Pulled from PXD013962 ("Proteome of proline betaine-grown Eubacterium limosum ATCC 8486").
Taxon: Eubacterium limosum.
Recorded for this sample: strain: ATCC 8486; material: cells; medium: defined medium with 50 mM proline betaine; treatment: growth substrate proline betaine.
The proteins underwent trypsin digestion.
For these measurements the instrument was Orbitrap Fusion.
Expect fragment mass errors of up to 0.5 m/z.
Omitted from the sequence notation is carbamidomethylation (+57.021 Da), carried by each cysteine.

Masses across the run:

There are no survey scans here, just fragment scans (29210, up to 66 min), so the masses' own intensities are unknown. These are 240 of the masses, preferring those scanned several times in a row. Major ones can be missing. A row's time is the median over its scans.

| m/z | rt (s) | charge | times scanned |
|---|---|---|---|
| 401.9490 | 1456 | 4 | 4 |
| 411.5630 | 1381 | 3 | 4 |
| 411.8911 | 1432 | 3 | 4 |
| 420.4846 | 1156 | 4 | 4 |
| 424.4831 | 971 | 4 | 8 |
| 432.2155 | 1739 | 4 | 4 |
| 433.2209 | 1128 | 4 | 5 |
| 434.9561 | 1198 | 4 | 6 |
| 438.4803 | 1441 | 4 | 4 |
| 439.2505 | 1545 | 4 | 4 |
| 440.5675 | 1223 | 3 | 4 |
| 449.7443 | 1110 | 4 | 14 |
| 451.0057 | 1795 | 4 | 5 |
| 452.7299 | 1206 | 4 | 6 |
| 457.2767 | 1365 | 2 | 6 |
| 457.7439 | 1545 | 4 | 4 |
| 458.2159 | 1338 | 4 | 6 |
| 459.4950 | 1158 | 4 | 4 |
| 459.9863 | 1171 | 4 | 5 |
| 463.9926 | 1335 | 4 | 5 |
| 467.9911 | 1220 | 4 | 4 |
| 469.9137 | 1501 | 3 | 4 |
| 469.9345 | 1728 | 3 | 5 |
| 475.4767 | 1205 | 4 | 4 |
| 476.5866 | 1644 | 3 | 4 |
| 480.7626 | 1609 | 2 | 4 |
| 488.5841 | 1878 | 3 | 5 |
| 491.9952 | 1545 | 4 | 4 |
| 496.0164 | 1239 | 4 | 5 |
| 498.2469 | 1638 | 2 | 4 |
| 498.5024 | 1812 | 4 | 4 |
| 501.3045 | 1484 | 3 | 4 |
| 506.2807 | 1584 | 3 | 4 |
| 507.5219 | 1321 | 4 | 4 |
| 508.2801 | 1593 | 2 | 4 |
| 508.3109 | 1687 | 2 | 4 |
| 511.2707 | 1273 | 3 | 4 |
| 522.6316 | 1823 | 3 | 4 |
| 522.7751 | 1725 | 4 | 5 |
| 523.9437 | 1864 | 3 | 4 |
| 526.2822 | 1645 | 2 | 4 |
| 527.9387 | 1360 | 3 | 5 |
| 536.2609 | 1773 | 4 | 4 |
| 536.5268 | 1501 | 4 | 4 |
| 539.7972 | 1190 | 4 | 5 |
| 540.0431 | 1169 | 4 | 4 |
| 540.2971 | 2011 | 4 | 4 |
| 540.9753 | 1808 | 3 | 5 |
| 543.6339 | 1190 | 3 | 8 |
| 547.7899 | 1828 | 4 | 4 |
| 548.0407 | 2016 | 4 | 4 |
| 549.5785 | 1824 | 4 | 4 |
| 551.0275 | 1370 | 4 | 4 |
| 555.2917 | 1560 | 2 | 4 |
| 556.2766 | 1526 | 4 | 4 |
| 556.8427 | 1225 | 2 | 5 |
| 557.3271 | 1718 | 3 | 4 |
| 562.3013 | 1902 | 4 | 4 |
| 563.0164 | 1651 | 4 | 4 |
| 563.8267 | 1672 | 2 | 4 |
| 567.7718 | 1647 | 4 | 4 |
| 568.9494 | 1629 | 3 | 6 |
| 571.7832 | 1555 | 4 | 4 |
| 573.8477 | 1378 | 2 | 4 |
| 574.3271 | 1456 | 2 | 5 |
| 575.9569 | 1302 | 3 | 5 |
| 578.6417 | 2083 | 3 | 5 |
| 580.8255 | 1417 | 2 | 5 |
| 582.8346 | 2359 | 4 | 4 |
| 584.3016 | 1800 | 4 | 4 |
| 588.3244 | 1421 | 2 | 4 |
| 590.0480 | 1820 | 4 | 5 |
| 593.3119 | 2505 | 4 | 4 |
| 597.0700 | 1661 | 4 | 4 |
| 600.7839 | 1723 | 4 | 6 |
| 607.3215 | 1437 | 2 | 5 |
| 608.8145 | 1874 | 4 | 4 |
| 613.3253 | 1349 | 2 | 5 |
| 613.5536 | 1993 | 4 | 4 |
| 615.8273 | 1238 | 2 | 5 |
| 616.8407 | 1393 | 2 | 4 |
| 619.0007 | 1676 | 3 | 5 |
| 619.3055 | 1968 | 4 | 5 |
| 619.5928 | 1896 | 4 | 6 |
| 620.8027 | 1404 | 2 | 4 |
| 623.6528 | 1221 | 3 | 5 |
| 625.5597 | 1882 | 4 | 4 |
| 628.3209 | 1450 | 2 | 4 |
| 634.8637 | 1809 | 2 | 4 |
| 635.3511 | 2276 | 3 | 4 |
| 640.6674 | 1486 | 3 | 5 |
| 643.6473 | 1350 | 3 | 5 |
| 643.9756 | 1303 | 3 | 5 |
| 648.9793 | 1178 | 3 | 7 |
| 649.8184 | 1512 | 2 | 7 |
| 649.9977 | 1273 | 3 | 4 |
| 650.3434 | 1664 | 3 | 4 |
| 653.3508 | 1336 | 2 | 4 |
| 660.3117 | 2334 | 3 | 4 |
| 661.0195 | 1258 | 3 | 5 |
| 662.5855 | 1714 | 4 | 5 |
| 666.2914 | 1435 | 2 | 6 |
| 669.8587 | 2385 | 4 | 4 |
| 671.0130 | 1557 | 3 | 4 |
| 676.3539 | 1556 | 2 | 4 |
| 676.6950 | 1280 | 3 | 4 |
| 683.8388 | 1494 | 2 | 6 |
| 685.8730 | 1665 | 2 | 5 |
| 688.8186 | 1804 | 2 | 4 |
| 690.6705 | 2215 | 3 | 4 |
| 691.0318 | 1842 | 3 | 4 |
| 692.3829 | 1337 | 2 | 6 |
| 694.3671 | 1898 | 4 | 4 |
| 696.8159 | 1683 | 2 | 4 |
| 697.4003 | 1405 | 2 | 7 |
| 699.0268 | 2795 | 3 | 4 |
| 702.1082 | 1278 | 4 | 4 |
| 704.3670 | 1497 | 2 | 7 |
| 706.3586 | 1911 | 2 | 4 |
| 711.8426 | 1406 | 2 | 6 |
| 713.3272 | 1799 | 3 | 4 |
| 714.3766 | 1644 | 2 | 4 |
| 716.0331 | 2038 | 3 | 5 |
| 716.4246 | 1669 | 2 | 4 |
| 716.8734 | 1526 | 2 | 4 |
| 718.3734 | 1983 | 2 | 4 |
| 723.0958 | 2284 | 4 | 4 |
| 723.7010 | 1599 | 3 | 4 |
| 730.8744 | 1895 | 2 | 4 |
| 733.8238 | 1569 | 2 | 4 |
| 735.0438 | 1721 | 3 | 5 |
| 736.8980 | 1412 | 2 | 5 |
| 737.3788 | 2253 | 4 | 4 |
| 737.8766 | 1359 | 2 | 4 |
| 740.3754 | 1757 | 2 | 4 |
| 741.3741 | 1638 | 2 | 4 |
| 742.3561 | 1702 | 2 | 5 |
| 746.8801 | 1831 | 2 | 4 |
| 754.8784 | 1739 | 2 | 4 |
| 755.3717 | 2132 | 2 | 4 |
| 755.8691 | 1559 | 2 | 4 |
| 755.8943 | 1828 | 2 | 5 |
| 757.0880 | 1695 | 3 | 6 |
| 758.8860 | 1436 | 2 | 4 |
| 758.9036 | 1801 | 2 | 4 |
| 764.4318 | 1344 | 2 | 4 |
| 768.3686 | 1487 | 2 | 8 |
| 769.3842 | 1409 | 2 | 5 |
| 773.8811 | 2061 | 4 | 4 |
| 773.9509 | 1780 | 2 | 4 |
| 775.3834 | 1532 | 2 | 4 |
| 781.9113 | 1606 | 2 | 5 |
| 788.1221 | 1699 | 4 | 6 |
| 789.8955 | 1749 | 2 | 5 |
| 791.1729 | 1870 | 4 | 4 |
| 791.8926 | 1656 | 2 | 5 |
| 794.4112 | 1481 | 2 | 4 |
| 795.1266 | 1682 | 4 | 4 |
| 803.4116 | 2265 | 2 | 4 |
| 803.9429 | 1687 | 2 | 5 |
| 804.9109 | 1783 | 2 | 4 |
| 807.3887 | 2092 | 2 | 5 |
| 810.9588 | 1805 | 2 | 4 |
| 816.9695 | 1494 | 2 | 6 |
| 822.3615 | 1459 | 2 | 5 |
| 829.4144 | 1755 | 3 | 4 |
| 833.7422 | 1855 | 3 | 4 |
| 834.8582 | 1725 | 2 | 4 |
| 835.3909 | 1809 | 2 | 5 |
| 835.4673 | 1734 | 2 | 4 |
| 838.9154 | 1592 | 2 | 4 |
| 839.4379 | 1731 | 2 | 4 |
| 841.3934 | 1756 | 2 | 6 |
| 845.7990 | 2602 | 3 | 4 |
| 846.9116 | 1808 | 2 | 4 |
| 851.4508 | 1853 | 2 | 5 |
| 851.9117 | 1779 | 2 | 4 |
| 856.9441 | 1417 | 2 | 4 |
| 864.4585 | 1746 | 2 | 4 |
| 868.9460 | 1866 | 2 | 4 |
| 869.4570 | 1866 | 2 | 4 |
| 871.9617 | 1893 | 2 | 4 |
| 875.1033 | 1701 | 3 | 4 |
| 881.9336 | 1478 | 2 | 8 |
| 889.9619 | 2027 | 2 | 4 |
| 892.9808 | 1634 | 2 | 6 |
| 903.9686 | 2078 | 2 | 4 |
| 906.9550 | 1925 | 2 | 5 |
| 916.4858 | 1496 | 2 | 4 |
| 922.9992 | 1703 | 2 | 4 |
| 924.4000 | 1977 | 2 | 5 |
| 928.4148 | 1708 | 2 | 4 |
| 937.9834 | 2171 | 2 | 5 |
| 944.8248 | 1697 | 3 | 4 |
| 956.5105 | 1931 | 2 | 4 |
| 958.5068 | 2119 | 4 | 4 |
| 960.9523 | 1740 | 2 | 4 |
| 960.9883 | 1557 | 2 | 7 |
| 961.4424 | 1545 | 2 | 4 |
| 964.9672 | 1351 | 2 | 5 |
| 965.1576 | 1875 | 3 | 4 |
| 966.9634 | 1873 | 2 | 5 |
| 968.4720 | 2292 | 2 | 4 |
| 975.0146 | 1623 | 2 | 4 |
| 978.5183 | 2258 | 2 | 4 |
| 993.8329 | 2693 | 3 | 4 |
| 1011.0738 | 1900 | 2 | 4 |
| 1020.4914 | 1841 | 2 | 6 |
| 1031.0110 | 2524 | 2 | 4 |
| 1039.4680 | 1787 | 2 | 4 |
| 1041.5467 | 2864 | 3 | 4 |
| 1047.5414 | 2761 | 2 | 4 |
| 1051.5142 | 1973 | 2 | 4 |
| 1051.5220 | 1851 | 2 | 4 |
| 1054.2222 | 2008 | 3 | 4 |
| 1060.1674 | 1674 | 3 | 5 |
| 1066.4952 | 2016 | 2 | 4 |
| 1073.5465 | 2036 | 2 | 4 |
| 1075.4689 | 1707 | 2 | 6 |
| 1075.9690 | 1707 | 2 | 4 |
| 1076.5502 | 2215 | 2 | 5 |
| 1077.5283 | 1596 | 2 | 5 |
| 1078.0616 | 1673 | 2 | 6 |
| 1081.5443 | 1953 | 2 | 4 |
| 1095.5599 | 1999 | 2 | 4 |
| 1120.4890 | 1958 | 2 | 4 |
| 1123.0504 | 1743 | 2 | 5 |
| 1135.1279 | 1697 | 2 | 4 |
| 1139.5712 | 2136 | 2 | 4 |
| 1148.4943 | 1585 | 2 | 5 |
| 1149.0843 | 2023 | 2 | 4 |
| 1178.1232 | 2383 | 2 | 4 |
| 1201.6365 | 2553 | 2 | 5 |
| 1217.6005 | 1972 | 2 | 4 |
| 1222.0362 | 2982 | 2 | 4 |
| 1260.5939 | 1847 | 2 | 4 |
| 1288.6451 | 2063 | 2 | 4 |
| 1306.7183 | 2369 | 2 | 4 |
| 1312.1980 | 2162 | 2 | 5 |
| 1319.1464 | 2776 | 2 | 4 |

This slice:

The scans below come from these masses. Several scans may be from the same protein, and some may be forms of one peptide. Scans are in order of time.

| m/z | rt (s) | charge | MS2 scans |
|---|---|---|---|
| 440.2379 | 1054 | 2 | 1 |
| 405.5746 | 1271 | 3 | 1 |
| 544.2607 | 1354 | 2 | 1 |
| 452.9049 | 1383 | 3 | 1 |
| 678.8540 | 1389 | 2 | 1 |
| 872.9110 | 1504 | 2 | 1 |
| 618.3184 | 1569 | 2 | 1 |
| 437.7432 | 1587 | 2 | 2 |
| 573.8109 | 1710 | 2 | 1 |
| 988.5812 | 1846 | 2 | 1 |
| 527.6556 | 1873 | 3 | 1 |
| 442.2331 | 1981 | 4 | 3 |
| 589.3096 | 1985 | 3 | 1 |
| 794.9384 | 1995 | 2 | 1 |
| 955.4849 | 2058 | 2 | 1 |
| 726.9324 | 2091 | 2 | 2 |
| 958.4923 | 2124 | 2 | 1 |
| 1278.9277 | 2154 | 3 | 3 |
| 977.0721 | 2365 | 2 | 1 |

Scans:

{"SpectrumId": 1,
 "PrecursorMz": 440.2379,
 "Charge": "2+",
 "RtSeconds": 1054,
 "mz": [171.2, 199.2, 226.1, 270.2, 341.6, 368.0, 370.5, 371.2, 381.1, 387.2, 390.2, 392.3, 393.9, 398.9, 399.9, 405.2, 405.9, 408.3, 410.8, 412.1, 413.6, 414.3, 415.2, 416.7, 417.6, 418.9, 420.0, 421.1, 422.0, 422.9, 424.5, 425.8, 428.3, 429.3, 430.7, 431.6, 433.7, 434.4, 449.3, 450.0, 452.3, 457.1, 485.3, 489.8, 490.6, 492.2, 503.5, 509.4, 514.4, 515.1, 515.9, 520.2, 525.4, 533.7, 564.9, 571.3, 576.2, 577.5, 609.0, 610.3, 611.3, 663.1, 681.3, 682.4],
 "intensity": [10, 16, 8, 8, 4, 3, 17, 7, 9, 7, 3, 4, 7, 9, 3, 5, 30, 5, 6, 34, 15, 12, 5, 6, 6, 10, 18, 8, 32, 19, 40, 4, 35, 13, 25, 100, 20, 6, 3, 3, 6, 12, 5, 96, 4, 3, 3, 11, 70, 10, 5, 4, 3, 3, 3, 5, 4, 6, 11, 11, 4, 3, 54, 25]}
Annotated peaks: 452.3 -> y4; 509.4 -> y5 +G; 681.3 -> y7 +AT; 199.2 -> b2 +VV; 270.2 -> b3 +A; 371.2 -> b4 +T; 428.3 -> b5 +G; 485.3 -> b6 +G; 171.2 -> a2; 431.6 -> parent-H2O(2+); 429.3 -> b5 iso1; 682.4 -> y7 iso1
Best candidate: VVATGGYGR
Confidence in the match: firm, 99%
From: Type III pantothenate kinase (coaX, A0AAC9QTH8)

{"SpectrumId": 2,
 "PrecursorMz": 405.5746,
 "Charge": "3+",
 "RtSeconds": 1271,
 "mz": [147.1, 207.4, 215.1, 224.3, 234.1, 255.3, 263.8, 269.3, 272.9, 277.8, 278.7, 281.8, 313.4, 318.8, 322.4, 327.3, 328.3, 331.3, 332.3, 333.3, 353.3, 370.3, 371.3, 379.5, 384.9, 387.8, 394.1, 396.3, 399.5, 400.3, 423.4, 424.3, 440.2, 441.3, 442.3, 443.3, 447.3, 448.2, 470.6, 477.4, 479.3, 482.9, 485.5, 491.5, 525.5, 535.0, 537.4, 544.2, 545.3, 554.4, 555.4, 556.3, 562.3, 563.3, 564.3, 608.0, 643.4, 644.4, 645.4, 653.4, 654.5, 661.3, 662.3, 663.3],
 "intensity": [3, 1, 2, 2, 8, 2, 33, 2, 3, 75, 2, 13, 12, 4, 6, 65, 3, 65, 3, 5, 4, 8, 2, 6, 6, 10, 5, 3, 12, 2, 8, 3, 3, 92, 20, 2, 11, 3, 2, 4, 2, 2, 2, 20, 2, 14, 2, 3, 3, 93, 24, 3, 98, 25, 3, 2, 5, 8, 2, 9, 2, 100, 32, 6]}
Annotated peaks: 147.1 -> y1 +K; 661.3 -> y7; 331.3 -> y7(2+); 387.8 -> y8(2+) +L; 370.3 -> b3 +IKQ; 441.3 -> b4 +A; 554.4 -> b5 +L; 277.8 -> b5(2+); 399.5 -> b8(2+) +DAG; 535.0 -> b11(2+) +ASL; 353.3 -> b3-NH3; 537.4 -> b5-NH3; 423.4 -> y9(2+) or b4-H2O; 371.3 -> b3 iso1; 442.3 -> b4 iso1; 555.4 -> b5 iso1; 662.3 -> y7 iso1
Best candidate: IKQALDAGASLK
Confidence in the match: good, 90%
From: N-formyl-4-amino-5-aminomethyl-2-methylpyrimidine deformylase (ELLFYP34_02088, A0A6N3A7G0)

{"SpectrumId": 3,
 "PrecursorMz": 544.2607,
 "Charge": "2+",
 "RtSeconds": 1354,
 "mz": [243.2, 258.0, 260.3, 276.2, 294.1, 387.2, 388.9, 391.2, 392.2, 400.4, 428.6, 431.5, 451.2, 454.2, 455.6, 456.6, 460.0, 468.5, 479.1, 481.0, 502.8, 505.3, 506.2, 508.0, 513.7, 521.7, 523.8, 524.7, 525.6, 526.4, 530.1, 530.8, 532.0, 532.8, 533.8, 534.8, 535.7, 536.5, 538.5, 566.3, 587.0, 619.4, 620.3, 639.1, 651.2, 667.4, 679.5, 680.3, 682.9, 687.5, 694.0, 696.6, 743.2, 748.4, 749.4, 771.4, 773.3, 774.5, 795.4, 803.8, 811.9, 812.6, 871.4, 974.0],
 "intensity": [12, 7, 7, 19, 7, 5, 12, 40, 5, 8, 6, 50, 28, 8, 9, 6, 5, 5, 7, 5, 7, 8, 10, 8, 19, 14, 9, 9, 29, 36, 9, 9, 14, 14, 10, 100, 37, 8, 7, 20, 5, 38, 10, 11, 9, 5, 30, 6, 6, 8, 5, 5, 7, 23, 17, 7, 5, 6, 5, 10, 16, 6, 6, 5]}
Annotated peaks: 276.2 -> y2 +EK; 391.2 -> y3 +D; 619.4 -> y5 +DI; 748.4 -> y6 +E; 431.5 -> y7(2+) +L; 451.2 -> b4-H2O; 566.3 -> b5-H2O; 534.8 -> parent-H2O(2+); 392.2 -> y3 iso1; 620.3 -> y5 iso1
Best candidate: EPLEDIDEK
Confidence in the match: good, 85%
From: Transcriptional regulator (B2M23_00330, A0AAC9QQX3)

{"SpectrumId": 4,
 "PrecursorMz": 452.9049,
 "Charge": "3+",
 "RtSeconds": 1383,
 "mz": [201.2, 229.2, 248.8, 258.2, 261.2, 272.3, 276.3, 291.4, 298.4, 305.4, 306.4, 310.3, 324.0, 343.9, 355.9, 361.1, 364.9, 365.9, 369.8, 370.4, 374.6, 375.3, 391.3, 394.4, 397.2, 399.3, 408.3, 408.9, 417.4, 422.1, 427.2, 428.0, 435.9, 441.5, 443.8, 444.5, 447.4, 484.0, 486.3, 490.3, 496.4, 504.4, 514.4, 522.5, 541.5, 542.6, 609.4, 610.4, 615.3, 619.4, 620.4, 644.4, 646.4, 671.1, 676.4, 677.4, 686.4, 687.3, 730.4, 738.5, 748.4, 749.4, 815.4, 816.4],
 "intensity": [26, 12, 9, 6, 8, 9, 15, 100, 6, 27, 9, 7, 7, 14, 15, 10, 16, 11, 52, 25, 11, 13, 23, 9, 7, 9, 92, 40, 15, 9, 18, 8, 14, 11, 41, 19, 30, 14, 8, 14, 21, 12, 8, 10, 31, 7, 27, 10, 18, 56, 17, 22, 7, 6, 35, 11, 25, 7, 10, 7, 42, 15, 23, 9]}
Compared with scan 3, the neutral mass is about 269.19 Da heavier. Shared peaks include that scan's y2, y3, y5 and y6.
Annotated peaks: 276.3 -> y2 +EK; 391.3 -> y3 +D; 504.4 -> y4 +I; 619.4 -> y5 +D; 310.3 -> y5(2+); 748.4 -> y6 +E; 374.6 -> y6(2+); 399.3 -> b3 +LRE; 496.4 -> b4 +P; 248.8 -> b4(2+); 609.4 -> b5 +L; 305.4 -> b5(2+); 738.5 -> b6 +E; 369.8 -> b6(2+); 427.2 -> b7(2+) +D; 484.0 -> b8(2+) +I; 541.5 -> b9(2+) +D; 258.2 -> y2-H2O; 486.3 -> y4-H2O; 610.4 -> b5 iso1; 620.4 -> y5 iso1; 749.4 -> y6 iso1
Best candidate: LREPLEDIDEK
Confidence in the match: firm, 99%
From: Transcriptional regulator (B2M23_00330, A0AAC9QQX3)

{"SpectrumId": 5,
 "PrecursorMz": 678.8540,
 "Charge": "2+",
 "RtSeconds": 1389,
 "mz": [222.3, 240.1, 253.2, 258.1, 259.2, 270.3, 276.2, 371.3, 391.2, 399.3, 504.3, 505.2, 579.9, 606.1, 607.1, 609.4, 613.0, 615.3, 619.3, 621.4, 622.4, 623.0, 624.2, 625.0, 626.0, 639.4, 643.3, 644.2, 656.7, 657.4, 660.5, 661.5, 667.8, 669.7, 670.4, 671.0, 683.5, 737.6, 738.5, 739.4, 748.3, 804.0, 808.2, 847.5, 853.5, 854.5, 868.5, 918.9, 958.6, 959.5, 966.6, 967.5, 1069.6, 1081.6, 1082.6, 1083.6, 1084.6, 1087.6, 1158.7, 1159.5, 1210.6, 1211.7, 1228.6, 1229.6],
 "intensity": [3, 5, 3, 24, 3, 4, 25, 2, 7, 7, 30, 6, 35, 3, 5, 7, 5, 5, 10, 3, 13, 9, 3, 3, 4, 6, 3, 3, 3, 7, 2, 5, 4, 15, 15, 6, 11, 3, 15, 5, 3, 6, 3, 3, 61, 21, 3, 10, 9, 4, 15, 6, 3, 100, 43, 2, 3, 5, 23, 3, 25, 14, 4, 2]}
The same neutral mass as scan 4, in a different charge state and at about the same time. Shared peaks include that scan's b3, b5, b6, y2, y3, y4, y5 and y6.
Annotated peaks: 276.2 -> y2 +EK; 391.2 -> y3 +D; 504.3 -> y4 +I; 619.3 -> y5 +D; 748.3 -> y6 +E; 958.6 -> y8 +PL; 1087.6 -> y9 +E; 622.4 -> y10(2+) +R; 270.3 -> b2 +LR; 399.3 -> b3 +E; 609.4 -> b5 +PL; 738.5 -> b6 +E; 853.5 -> b7 +D; 966.6 -> b8 +I; 1081.6 -> b9 +D; 1210.6 -> b10 +E; 258.1 -> y2-H2O; 1069.6 -> y9-H2O; 253.2 -> b2-NH3; 371.3 -> a3; 669.7 -> parent-H2O(2+); 505.2 -> y4 iso1; 739.4 -> b6 iso1; 854.5 -> b7 iso1; 959.5 -> y8 iso1; 967.5 -> b8 iso1; 1082.6 -> b9 iso1; 1211.7 -> b10 iso1
Best candidate: LREPLEDIDEK
Confidence in the match: firm, 99%
From: Transcriptional regulator (B2M23_00330, A0AAC9QQX3)

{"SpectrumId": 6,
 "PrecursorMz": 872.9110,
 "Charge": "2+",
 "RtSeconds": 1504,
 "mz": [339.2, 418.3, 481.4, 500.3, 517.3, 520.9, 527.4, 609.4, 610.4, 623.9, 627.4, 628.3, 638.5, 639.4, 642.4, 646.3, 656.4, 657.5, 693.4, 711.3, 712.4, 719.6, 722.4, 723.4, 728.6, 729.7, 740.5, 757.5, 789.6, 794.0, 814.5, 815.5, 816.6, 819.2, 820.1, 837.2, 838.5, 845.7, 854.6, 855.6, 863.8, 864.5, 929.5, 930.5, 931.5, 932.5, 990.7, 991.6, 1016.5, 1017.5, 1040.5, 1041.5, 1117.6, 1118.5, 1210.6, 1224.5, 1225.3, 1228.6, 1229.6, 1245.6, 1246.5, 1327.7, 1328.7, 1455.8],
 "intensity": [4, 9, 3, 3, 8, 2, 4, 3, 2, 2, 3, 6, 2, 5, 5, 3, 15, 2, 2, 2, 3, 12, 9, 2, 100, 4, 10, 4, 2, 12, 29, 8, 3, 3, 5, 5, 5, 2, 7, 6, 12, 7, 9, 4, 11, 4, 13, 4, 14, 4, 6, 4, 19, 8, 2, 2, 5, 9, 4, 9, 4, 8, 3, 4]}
Annotated peaks: 418.3 -> y4; 517.3 -> y5 +V; 646.3 -> y6 +E; 814.5 -> y8 +PA; 929.5 -> y9 +D; 1016.5 -> y10 +S; 1117.6 -> y11 +T; 1245.6 -> y12 +Q; 728.6 -> y14(2+) +PI; 794.0 -> y15(2+) +M; 931.5 -> b9; 1228.6 -> b12 +PAE; 1327.7 -> b13 +V; 719.6 -> y14-H2O(2+); 712.4 -> b7-NH3; 1210.6 -> b12-H2O; 863.8 -> parent-H2O(2+); 815.5 -> y8 iso1; 930.5 -> y9 iso1; 932.5 -> b9 iso1; 1017.5 -> y10 iso1; 1118.5 -> y11 iso1; 1229.6 -> b12 iso1; 1246.5 -> y12 iso1; 1328.7 -> b13 iso1
Best candidate: TGMPIQTSDPAEVGADR
Confidence in the match: firm, 99%
From: Type III pantothenate kinase (coaX, A0AAC9QTH8)

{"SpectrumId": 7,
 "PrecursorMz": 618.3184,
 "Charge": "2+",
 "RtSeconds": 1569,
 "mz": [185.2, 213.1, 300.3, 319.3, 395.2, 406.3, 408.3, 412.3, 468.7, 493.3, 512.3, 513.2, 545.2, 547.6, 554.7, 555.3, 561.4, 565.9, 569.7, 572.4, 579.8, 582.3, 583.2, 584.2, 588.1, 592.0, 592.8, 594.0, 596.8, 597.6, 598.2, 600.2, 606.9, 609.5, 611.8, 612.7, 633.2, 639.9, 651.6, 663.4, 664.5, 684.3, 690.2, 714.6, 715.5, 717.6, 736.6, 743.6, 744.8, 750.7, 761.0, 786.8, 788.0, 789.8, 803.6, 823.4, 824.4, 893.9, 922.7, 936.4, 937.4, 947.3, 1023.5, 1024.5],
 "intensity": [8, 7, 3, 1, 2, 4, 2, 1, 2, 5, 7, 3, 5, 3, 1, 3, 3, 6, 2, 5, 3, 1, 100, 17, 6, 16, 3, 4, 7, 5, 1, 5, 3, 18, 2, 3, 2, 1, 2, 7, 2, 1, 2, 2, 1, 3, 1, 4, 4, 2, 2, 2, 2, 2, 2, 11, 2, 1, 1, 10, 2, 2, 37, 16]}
Annotated peaks: 406.3 -> y4; 493.3 -> y5 +S; 663.4 -> y7 +GI; 823.4 -> y8 +C; 936.4 -> y9 +I; 1023.5 -> y10 +S; 512.3 -> y10(2+); 213.1 -> b2 +VI; 300.3 -> b3 +S; 743.6 -> b7; 395.2 -> b4-H2O; 555.3 -> b5-H2O; 185.2 -> a2; 609.5 -> parent-H2O(2+); 664.5 -> y7 iso1; 824.4 -> y8 iso1; 937.4 -> y9 iso1; 1024.5 -> y10 iso1
Best candidate: VISICGISDSGK
Confidence in the match: firm, 99%
From: Molybdopterin-guanine dinucleotide biosynthesis adapter protein (mobB, A0A6N3H6U0)

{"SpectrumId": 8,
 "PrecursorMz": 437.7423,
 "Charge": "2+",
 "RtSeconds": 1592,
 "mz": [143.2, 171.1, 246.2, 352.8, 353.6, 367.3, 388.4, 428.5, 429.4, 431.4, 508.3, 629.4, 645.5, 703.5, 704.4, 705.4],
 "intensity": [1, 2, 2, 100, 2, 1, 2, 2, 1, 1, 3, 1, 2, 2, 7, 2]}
Annotated peaks: 246.2 -> y2 +AR; 508.3 -> y4 +FD; 704.4 -> y6 +PV; 352.8 -> y6(2+); 171.1 -> b2 +GL; 367.3 -> b4 +PV; 629.4 -> b6 +FD; 143.2 -> a2; 705.4 -> y6 iso1
Best candidate: GLPVFDAR
Confidence in the match: good, 90%
From: Molybdopterin-guanine dinucleotide biosynthesis adapter protein (mobB, A0A6N3H6U0)

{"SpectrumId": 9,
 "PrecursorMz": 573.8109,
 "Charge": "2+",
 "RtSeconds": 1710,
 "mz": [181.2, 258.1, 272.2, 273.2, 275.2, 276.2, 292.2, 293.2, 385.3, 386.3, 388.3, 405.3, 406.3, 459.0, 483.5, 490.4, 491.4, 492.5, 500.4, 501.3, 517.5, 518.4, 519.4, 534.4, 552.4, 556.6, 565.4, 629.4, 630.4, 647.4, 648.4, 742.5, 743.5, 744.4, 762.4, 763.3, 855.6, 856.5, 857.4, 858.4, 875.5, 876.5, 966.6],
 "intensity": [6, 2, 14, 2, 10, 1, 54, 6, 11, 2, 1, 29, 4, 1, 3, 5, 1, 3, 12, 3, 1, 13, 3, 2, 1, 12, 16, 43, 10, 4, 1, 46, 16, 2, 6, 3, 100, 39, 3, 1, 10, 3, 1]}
Annotated peaks: 272.2 -> y2 +PR; 385.3 -> y3 +L; 500.4 -> y4 +D; 629.4 -> y5 +E; 742.5 -> y6 +I; 855.6 -> y7 +L; 492.5 -> y8(2+) +Q; 292.2 -> b2 +YQ; 405.3 -> b3 +L; 518.4 -> b4 +I; 647.4 -> b5 +E; 762.4 -> b6 +D; 875.5 -> b7 +L; 275.2 -> b2-NH3; 388.3 -> b3-NH3; 490.4 -> a4; 386.3 -> y3 iso1; 406.3 -> b3 iso1; 519.4 -> b4 iso1; 648.4 -> b5 iso1; 743.5 -> y6 iso1; 763.3 -> b6 iso1; 856.5 -> y7 iso1; 876.5 -> b7 iso1
Best candidate: YQLIEDLPR
Confidence in the match: firm, 99%
From: Transcriptional regulator (B2M23_00330, A0AAC9QQX3)

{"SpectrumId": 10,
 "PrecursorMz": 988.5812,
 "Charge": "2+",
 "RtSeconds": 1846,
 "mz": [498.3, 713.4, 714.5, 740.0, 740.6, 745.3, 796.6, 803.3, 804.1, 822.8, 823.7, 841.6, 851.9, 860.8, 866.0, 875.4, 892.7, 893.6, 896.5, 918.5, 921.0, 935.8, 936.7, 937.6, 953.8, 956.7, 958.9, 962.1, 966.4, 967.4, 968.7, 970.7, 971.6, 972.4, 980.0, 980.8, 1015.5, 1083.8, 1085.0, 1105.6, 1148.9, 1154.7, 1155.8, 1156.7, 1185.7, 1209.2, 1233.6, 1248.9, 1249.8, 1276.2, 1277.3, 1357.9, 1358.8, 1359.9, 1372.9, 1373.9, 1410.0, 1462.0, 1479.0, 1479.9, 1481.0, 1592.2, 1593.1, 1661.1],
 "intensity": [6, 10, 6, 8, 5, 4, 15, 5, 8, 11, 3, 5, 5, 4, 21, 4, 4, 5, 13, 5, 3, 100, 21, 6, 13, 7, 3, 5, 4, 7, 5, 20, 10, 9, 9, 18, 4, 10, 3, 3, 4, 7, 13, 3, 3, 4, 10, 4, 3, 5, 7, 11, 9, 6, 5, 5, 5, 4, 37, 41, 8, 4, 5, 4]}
Annotated peaks: 713.4 -> y7; 841.6 -> y8 +K; 970.7 -> y9 +E; 1083.8 -> y10 +I; 1154.7 -> y11 +A; 1479.0 -> y14 +PNI; 740.0 -> y14(2+); 1592.2 -> y15 +L; 796.6 -> y15(2+); 860.8 -> y16(2+) +Q; 896.5 -> y17(2+) +A; 498.3 -> b5; 893.6 -> b9; 953.8 -> y9-NH3; 1462.0 -> y14-NH3; 875.4 -> b9-H2O; 980.0 -> parent-H2O(2+); 971.6 -> y9 iso1; 1085.0 -> y10 iso1; 1479.9 -> y14 iso1
Best candidate: NAAQLPNIAIEKPVSILGK
Confidence in the match: firm, 99%
From: Type III pantothenate kinase (coaX, A0AAC9QTH8)

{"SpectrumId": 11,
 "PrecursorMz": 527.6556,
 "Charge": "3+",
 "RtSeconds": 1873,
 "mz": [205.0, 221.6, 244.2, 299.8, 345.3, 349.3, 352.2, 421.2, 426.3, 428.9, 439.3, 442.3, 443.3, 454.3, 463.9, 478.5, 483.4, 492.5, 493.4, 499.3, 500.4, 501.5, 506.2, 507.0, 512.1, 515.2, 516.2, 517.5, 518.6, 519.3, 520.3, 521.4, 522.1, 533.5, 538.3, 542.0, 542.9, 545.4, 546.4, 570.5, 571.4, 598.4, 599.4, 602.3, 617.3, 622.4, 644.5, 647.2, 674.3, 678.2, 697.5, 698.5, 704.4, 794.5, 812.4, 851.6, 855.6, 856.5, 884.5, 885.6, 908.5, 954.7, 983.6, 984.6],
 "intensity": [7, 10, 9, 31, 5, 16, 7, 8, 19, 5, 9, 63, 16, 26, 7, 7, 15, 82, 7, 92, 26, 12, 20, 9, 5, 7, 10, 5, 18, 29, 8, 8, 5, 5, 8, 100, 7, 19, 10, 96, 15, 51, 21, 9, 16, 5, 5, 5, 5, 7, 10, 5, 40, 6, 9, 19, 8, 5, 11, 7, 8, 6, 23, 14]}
Annotated peaks: 345.3 -> y3 +GIR; 442.3 -> y4 +P; 221.6 -> y4(2+); 499.3 -> y5 +G; 598.4 -> y6 +V; 299.8 -> y6(2+); 697.5 -> y7 +V; 349.3 -> y7(2+); 454.3 -> y9(2+) +PL; 519.3 -> y10(2+) +E; 545.4 -> b5; 674.3 -> b6 +E; 884.5 -> b8 +PL; 983.6 -> b9 +V; 492.5 -> b9(2+); 542.0 -> b10(2+) +V; 570.5 -> b11(2+) +G; 483.4 -> b9-H2O(2+); 443.3 -> y4 iso1; 500.4 -> y5 iso1; 599.4 -> y6 iso1; 698.5 -> y7 iso1; 885.6 -> b8 iso1; 984.6 -> b9 iso1
Best candidate: KLFGVEPLVVGPGIR
Confidence in the match: firm, 99%
From: Type III pantothenate kinase (coaX, A0AAC9QTH8)

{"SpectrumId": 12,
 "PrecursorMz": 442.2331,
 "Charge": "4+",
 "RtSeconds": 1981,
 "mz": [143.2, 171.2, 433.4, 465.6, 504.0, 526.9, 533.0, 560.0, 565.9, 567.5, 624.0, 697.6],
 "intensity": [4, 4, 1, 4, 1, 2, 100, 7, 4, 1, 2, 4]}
Annotated peaks: 697.6 -> y11(2+); 465.6 -> y11(3+); 533.0 -> y13(3+) +SD; 565.9 -> y14(3+) +V; 171.2 -> b2 +AV; 143.2 -> a2
Best candidate: AVSDFLDHIHLELEK
Confidence in the match: good, 90%
From: Transcriptional regulator (B2M23_00330, A0AAC9QQX3)

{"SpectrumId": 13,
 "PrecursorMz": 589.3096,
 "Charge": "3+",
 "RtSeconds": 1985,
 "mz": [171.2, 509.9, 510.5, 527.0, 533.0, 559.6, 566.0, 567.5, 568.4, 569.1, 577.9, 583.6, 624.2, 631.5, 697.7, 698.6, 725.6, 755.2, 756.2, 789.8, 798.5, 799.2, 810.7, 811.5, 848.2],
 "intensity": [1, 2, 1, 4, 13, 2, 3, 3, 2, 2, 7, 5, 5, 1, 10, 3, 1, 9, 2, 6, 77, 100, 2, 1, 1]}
Same neutral mass as scan 12, in a different charge state and at about the same time. The peaks in common include scan 12's b2, y11(2+), y13(3+) and y14(3+).
Annotated peaks: 567.5 -> y9(2+); 624.2 -> y10(2+) +L; 697.7 -> y11(2+) +F; 755.2 -> y12(2+) +D; 798.5 -> y13(2+) +S; 533.0 -> y13(3+); 566.0 -> y14(3+) +V; 171.2 -> b2 +AV; 810.7 -> b14(2+); 583.6 -> parent-H2O(3+)
Best candidate: AVSDFLDHIHLELEK
Confidence in the match: firm, 99%
From: Transcriptional regulator (B2M23_00330, A0AAC9QQX3)

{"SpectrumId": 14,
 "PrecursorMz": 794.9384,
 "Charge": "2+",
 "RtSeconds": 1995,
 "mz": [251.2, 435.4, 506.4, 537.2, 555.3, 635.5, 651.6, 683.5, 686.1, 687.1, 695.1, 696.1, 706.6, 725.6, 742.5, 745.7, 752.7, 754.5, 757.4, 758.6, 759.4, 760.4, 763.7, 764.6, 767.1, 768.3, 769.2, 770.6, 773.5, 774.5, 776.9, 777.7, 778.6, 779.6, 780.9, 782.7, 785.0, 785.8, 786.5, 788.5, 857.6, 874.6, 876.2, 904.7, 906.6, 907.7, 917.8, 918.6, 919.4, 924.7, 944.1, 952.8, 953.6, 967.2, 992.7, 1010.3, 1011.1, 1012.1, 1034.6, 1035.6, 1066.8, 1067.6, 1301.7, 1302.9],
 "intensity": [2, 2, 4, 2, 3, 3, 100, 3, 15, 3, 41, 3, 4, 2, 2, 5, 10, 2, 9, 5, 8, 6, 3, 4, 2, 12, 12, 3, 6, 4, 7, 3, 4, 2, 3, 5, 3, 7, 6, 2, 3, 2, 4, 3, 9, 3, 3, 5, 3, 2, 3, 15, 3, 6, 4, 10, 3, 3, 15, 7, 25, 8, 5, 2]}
Annotated peaks: 435.4 -> y3 +LFR; 506.4 -> y4 +A; 635.5 -> y5 +E; 706.6 -> y6 +A; 906.6 -> y8 +IS; 1034.6 -> y9 +Q; 1301.7 -> y12 +PGI; 651.6 -> y12(2+); 695.1 -> y13(2+) +S; 555.3 -> b6; 683.5 -> b7 +Q; 686.1 -> y13-H2O(2+); 537.2 -> b6-H2O; 778.6 -> b8-H2O; 779.6 -> b8-H2O iso1; 907.7 -> y8 iso1; 1035.6 -> y9 iso1; 1302.9 -> y12 iso1
Best candidate: VTSPGIQISAEALFR
Confidence in the match: firm, 99%
From: Type III pantothenate kinase (coaX, A0AAC9QTH8)

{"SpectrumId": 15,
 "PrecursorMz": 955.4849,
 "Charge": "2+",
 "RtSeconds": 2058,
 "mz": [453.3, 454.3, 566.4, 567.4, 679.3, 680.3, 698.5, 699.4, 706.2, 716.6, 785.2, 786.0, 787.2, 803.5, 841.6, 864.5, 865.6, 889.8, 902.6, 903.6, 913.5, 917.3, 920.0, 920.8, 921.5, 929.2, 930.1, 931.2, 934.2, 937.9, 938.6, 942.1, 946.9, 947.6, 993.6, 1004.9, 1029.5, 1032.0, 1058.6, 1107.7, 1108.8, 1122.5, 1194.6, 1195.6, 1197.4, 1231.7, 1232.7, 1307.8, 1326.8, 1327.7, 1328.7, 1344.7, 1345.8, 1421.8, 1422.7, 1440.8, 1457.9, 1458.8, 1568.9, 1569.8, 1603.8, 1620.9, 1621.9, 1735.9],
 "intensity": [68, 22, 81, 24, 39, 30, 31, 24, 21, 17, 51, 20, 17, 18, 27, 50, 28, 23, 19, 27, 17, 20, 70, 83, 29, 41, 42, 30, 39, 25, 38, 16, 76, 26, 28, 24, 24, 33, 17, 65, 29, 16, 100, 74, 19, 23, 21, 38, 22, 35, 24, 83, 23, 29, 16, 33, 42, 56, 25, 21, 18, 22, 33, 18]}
Annotated peaks: 453.3 -> y3 +YDR; 566.4 -> y4 +L; 679.3 -> y5 +I; 864.5 -> y7 +GQ; 993.6 -> y8 +E; 1107.7 -> y9 +N; 1194.6 -> y10 +S; 1307.8 -> y11 +L; 1421.8 -> y12 +N; 1568.9 -> y13 +F; 785.2 -> y13(2+); 841.6 -> y14(2+) +I; 716.6 -> b6; 803.5 -> b7 +S; 1231.7 -> b11; 1344.7 -> b12 +I; 1457.9 -> b13 +L; 1620.9 -> b14 +Y; 1735.9 -> b15 +D; 698.5 -> b6-H2O; 1029.5 -> b9-NH3; 1326.8 -> b12-H2O; 1327.7 -> b12-NH3; 1440.8 -> b13-NH3; 1603.8 -> b14-NH3; 946.9 -> parent-H2O(2+); 454.3 -> y3 iso1; 567.4 -> y4 iso1; 865.6 -> y7 iso1; 1108.8 -> y9 iso1; 1195.6 -> y10 iso1; 1232.7 -> b11 iso1; 1328.7 -> b12-NH3 iso1; 1345.8 -> b12 iso1; 1422.7 -> y12 iso1; 1569.8 -> y13 iso1
Best candidate: EVIFNLSNEGQILYDR
Confidence in the match: firm, 99%
From: Transcriptional regulator (B2M23_00330, A0AAC9QQX3)

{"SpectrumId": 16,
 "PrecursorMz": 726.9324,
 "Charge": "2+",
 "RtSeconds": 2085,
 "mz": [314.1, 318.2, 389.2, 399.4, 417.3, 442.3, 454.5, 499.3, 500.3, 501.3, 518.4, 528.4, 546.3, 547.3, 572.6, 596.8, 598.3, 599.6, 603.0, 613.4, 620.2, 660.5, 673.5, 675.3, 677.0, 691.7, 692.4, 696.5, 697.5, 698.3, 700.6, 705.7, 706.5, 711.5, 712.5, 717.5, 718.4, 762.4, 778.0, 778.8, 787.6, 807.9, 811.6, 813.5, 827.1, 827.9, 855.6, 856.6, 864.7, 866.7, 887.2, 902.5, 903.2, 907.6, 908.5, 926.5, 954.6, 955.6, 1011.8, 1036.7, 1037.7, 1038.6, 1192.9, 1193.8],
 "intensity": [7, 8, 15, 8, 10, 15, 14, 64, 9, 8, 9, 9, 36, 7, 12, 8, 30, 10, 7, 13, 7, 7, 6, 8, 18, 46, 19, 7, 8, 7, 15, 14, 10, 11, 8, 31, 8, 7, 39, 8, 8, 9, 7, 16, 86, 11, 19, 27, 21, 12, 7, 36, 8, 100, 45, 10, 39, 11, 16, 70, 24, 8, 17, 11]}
Compared with scan 11, this peptide measures about 128.09 Da lighter. The peaks in common include that scan's y4, y5, y6, y7 and y9(2+). Moved by the same mass: that scan's b5 to 417.3 (b4 here), b6 to 546.3 (b5 here), b9 to 855.6 (b8 here).
Annotated peaks: 442.3 -> y4; 499.3 -> y5 +G; 598.3 -> y6 +V; 697.5 -> y7 +V; 907.6 -> y9 +PL; 454.5 -> y9(2+); 1036.7 -> y10 +E; 1192.9 -> y12 +GV; 318.2 -> b3 +LFG; 417.3 -> b4 +V; 546.3 -> b5 +E; 855.6 -> b8 +PLV; 954.6 -> b9 +V; 1011.8 -> b10 +G; 399.4 -> b4-H2O; 528.4 -> b5-H2O; 389.2 -> a4; 518.4 -> a5; 717.5 -> parent-H2O(2+); 500.3 -> y5 iso1; 547.3 -> b5 iso1; 908.5 -> y9 iso1; 955.6 -> b9 iso1; 1037.7 -> y10 iso1; 1193.8 -> y12 iso1
Best candidate: LFGVEPLVVGPGIR
Confidence in the match: firm, 99%
From: Type III pantothenate kinase (coaX, A0AAC9QTH8)

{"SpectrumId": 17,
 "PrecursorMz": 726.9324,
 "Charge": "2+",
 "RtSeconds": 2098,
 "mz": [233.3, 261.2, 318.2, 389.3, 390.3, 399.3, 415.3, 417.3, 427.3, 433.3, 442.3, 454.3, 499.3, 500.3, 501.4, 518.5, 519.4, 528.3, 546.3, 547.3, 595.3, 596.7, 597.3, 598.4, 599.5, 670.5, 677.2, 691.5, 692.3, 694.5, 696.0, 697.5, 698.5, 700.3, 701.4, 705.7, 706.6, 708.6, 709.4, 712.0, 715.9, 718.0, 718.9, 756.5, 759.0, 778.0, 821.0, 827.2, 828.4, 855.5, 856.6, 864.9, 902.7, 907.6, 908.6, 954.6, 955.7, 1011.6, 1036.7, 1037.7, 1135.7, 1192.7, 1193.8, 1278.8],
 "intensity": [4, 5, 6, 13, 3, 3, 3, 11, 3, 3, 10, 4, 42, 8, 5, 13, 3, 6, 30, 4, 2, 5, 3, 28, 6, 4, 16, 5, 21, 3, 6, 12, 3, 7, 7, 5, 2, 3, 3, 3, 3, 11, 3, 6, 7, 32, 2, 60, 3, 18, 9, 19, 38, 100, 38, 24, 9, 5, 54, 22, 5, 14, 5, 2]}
The same precursor as scan 16 and at about the same time. Shared peaks include scan 16's y4, y5, y6, y7, y9, y9(2+), y10 and y12.
Annotated peaks: 442.3 -> y4; 499.3 -> y5 +G; 598.4 -> y6 +V; 697.5 -> y7 +V; 907.6 -> y9 +PL; 454.3 -> y9(2+); 1036.7 -> y10 +E; 1135.7 -> y11 +V; 1192.7 -> y12 +G; 670.5 -> y13(2+) +F; 261.2 -> b2 +LF; 318.2 -> b3 +G; 417.3 -> b4 +V; 546.3 -> b5 +E; 756.5 -> b7 +PL; 855.5 -> b8 +V; 954.6 -> b9 +V; 1011.6 -> b10 +G; 1278.8 -> b13 +PGI; 399.3 -> b4-H2O; 528.3 -> b5-H2O; 233.3 -> a2; 389.3 -> a4; 718.0 -> parent-H2O(2+); 500.3 -> y5 iso1; 547.3 -> b5 iso1; 599.5 -> y6 iso1; 698.5 -> y7 iso1; 856.6 -> b8 iso1; 908.6 -> y9 iso1; 955.7 -> b9 iso1; 1037.7 -> y10 iso1; 1193.8 -> y12 iso1
Best candidate: LFGVEPLVVGPGIR
Confidence in the match: firm, 99%
From: Type III pantothenate kinase (coaX, A0AAC9QTH8)

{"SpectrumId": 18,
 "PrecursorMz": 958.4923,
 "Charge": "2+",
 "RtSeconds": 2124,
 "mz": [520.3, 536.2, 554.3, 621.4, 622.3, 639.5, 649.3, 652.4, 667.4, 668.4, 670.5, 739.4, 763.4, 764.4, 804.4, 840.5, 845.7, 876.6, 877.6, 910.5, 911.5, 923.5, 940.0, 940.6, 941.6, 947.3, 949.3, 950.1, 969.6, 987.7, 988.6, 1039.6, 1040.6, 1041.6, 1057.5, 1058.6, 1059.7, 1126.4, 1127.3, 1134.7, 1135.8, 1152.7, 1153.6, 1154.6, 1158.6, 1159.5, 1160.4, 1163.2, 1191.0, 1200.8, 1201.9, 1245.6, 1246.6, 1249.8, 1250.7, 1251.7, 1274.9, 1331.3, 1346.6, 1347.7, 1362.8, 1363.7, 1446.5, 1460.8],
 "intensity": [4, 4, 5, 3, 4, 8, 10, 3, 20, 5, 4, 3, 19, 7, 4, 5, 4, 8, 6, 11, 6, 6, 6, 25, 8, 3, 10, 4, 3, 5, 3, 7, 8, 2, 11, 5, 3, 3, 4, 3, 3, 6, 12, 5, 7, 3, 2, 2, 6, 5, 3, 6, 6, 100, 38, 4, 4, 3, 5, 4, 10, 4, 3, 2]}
Annotated peaks: 763.4 -> y7; 876.6 -> y8 +I; 1039.6 -> y9 +Y; 1152.7 -> y10 +L; 1249.8 -> y11 +P; 1362.8 -> y12 +I; 554.3 -> b5; 667.4 -> b6 +I; 764.4 -> b7 +P; 1040.6 -> b9 +LY; 1153.6 -> b10 +I; 1134.7 -> y10-H2O; 536.2 -> b5-H2O; 649.3 -> b6-H2O; 639.5 -> a6; 949.3 -> parent-H2O(2+); 668.4 -> b6 iso1; 1041.6 -> b9 iso1; 1154.6 -> b10 iso1; 1250.7 -> y11 iso1; 1363.7 -> y12 iso1
Best candidate: FYGGEIPLYISETSALR
Confidence in the match: good, 90%
From: Transcriptional regulator (B2M23_00330, A0AAC9QQX3)

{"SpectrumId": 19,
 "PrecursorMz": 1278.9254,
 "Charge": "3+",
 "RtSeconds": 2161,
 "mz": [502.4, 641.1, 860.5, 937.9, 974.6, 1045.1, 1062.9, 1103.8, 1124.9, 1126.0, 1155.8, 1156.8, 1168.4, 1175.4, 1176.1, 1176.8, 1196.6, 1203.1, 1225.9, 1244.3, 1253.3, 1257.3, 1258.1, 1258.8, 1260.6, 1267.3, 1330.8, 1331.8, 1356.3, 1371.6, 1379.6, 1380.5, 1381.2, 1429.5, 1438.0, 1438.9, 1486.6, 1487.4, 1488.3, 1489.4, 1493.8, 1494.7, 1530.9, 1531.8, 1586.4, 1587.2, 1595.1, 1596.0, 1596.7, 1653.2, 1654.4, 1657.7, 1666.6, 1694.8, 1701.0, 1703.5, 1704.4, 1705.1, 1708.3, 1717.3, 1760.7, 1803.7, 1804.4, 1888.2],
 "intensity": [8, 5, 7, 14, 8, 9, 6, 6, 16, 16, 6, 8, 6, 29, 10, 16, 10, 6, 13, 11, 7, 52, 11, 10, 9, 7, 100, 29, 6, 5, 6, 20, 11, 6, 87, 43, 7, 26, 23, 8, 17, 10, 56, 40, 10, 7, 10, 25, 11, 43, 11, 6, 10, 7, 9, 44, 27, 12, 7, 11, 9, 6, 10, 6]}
Annotated peaks: nothing assigned
Best candidate: not identified

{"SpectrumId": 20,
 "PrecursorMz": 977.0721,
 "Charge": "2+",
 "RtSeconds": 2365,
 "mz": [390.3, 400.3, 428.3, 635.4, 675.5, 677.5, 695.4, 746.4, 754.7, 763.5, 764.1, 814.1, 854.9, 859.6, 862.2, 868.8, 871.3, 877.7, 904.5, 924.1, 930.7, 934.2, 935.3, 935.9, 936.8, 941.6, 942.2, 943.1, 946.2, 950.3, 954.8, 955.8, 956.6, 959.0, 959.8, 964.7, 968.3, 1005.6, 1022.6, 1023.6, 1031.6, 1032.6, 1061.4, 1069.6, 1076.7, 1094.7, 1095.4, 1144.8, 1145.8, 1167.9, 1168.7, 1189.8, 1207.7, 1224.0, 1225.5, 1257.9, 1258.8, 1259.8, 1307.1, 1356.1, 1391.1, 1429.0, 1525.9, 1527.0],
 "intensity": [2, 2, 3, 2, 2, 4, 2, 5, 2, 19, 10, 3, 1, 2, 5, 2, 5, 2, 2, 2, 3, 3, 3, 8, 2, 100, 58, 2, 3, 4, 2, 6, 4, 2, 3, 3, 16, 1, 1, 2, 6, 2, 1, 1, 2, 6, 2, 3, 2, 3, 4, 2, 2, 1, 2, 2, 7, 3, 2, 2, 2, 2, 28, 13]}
Annotated peaks: 390.3 -> y4; 675.5 -> y7 +TAL; 746.4 -> y8 +A; 859.6 -> y9 +I; 930.7 -> y10 +A; 1031.6 -> y11 +T; 1144.8 -> y12 +L; 1258.8 -> y13 +N; 1525.9 -> y16 +PGL; 763.5 -> y16(2+); 814.1 -> y17(2+) +T; 871.3 -> y19(2+) +GG; 428.3 -> b5; 695.4 -> b8 +PGL; 1094.7 -> b12; 1207.7 -> b13 +I; 677.5 -> b8-H2O; 1005.6 -> b11-H2O; 1076.7 -> b12-H2O; 968.3 -> parent-H2O(2+); 1032.6 -> y11 iso1; 1145.8 -> y12 iso1; 1259.8 -> y13 iso1; 1527.0 -> y16 iso1
Best candidate: VIGGTPGLNLTAIATALGVSK
Confidence in the match: firm, 99%
From: Transcriptional regulator (B2M23_00330, A0AAC9QQX3)

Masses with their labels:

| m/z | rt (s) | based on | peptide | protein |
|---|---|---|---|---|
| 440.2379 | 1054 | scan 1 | VVATGGYGR | coaX |
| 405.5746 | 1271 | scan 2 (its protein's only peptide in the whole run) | IKQALDAGASLK | N-formyl-4-amino-5-aminomethyl-2-methylpyrimidine deformylase (A0A6N3A7G0) (rests on one peptide) |
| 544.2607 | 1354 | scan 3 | EPLEDIDEK | Transcriptional regulator (A0AAC9QQX3) |
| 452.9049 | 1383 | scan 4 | LREPLEDIDEK | Transcriptional regulator (A0AAC9QQX3) |
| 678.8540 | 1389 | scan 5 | LREPLEDIDEK | Transcriptional regulator (A0AAC9QQX3) |
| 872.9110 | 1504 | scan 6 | TGMPIQTSDPAEVGADR | coaX |
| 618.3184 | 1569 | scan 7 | VISICGISDSGK | mobB |
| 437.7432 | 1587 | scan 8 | GLPVFDAR | mobB |
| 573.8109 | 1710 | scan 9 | YQLIEDLPR | Transcriptional regulator (A0AAC9QQX3) |
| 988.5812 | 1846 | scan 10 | NAAQLPNIAIEKPVSILGK | coaX |
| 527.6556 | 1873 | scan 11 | KLFGVEPLVVGPGIR | coaX |
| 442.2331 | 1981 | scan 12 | AVSDFLDHIHLELEK | Transcriptional regulator (A0AAC9QQX3) |
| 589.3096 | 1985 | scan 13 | AVSDFLDHIHLELEK | Transcriptional regulator (A0AAC9QQX3) |
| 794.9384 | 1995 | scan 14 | VTSPGIQISAEALFR | coaX |
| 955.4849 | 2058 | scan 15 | EVIFNLSNEGQILYDR | Transcriptional regulator (A0AAC9QQX3) |
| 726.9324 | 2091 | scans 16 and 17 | LFGVEPLVVGPGIR | coaX |
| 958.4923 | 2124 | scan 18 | FYGGEIPLYISETSALR | Transcriptional regulator (A0AAC9QQX3) |
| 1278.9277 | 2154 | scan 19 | unlabelled | - |
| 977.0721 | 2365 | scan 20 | VIGGTPGLNLTAIATALGVSK | Transcriptional regulator (A0AAC9QQX3) |

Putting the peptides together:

- Scans 1, 6, 10, 11, 14, 16 and 17: 6 peptides of Type III pantothenate kinase (coaX, A0AAC9QTH8). These scans cover residues 79-110, 149-182 and 218-226 of its 261 residues.
- Scans 3, 4, 5, 9, 12, 13, 15, 18 and 20: 7 peptides of Transcriptional regulator (B2M23_00330, A0AAC9QQX3). These scans cover residues 58-104, 128-143, 169-183 and 188-198 of its 198 residues.
- Scans 7 and 8: 2 peptides of Molybdopterin-guanine dinucleotide biosynthesis adapter protein (mobB, A0A6N3H6U0). These scans cover residues 3-14 and 139-146 of its 253 residues.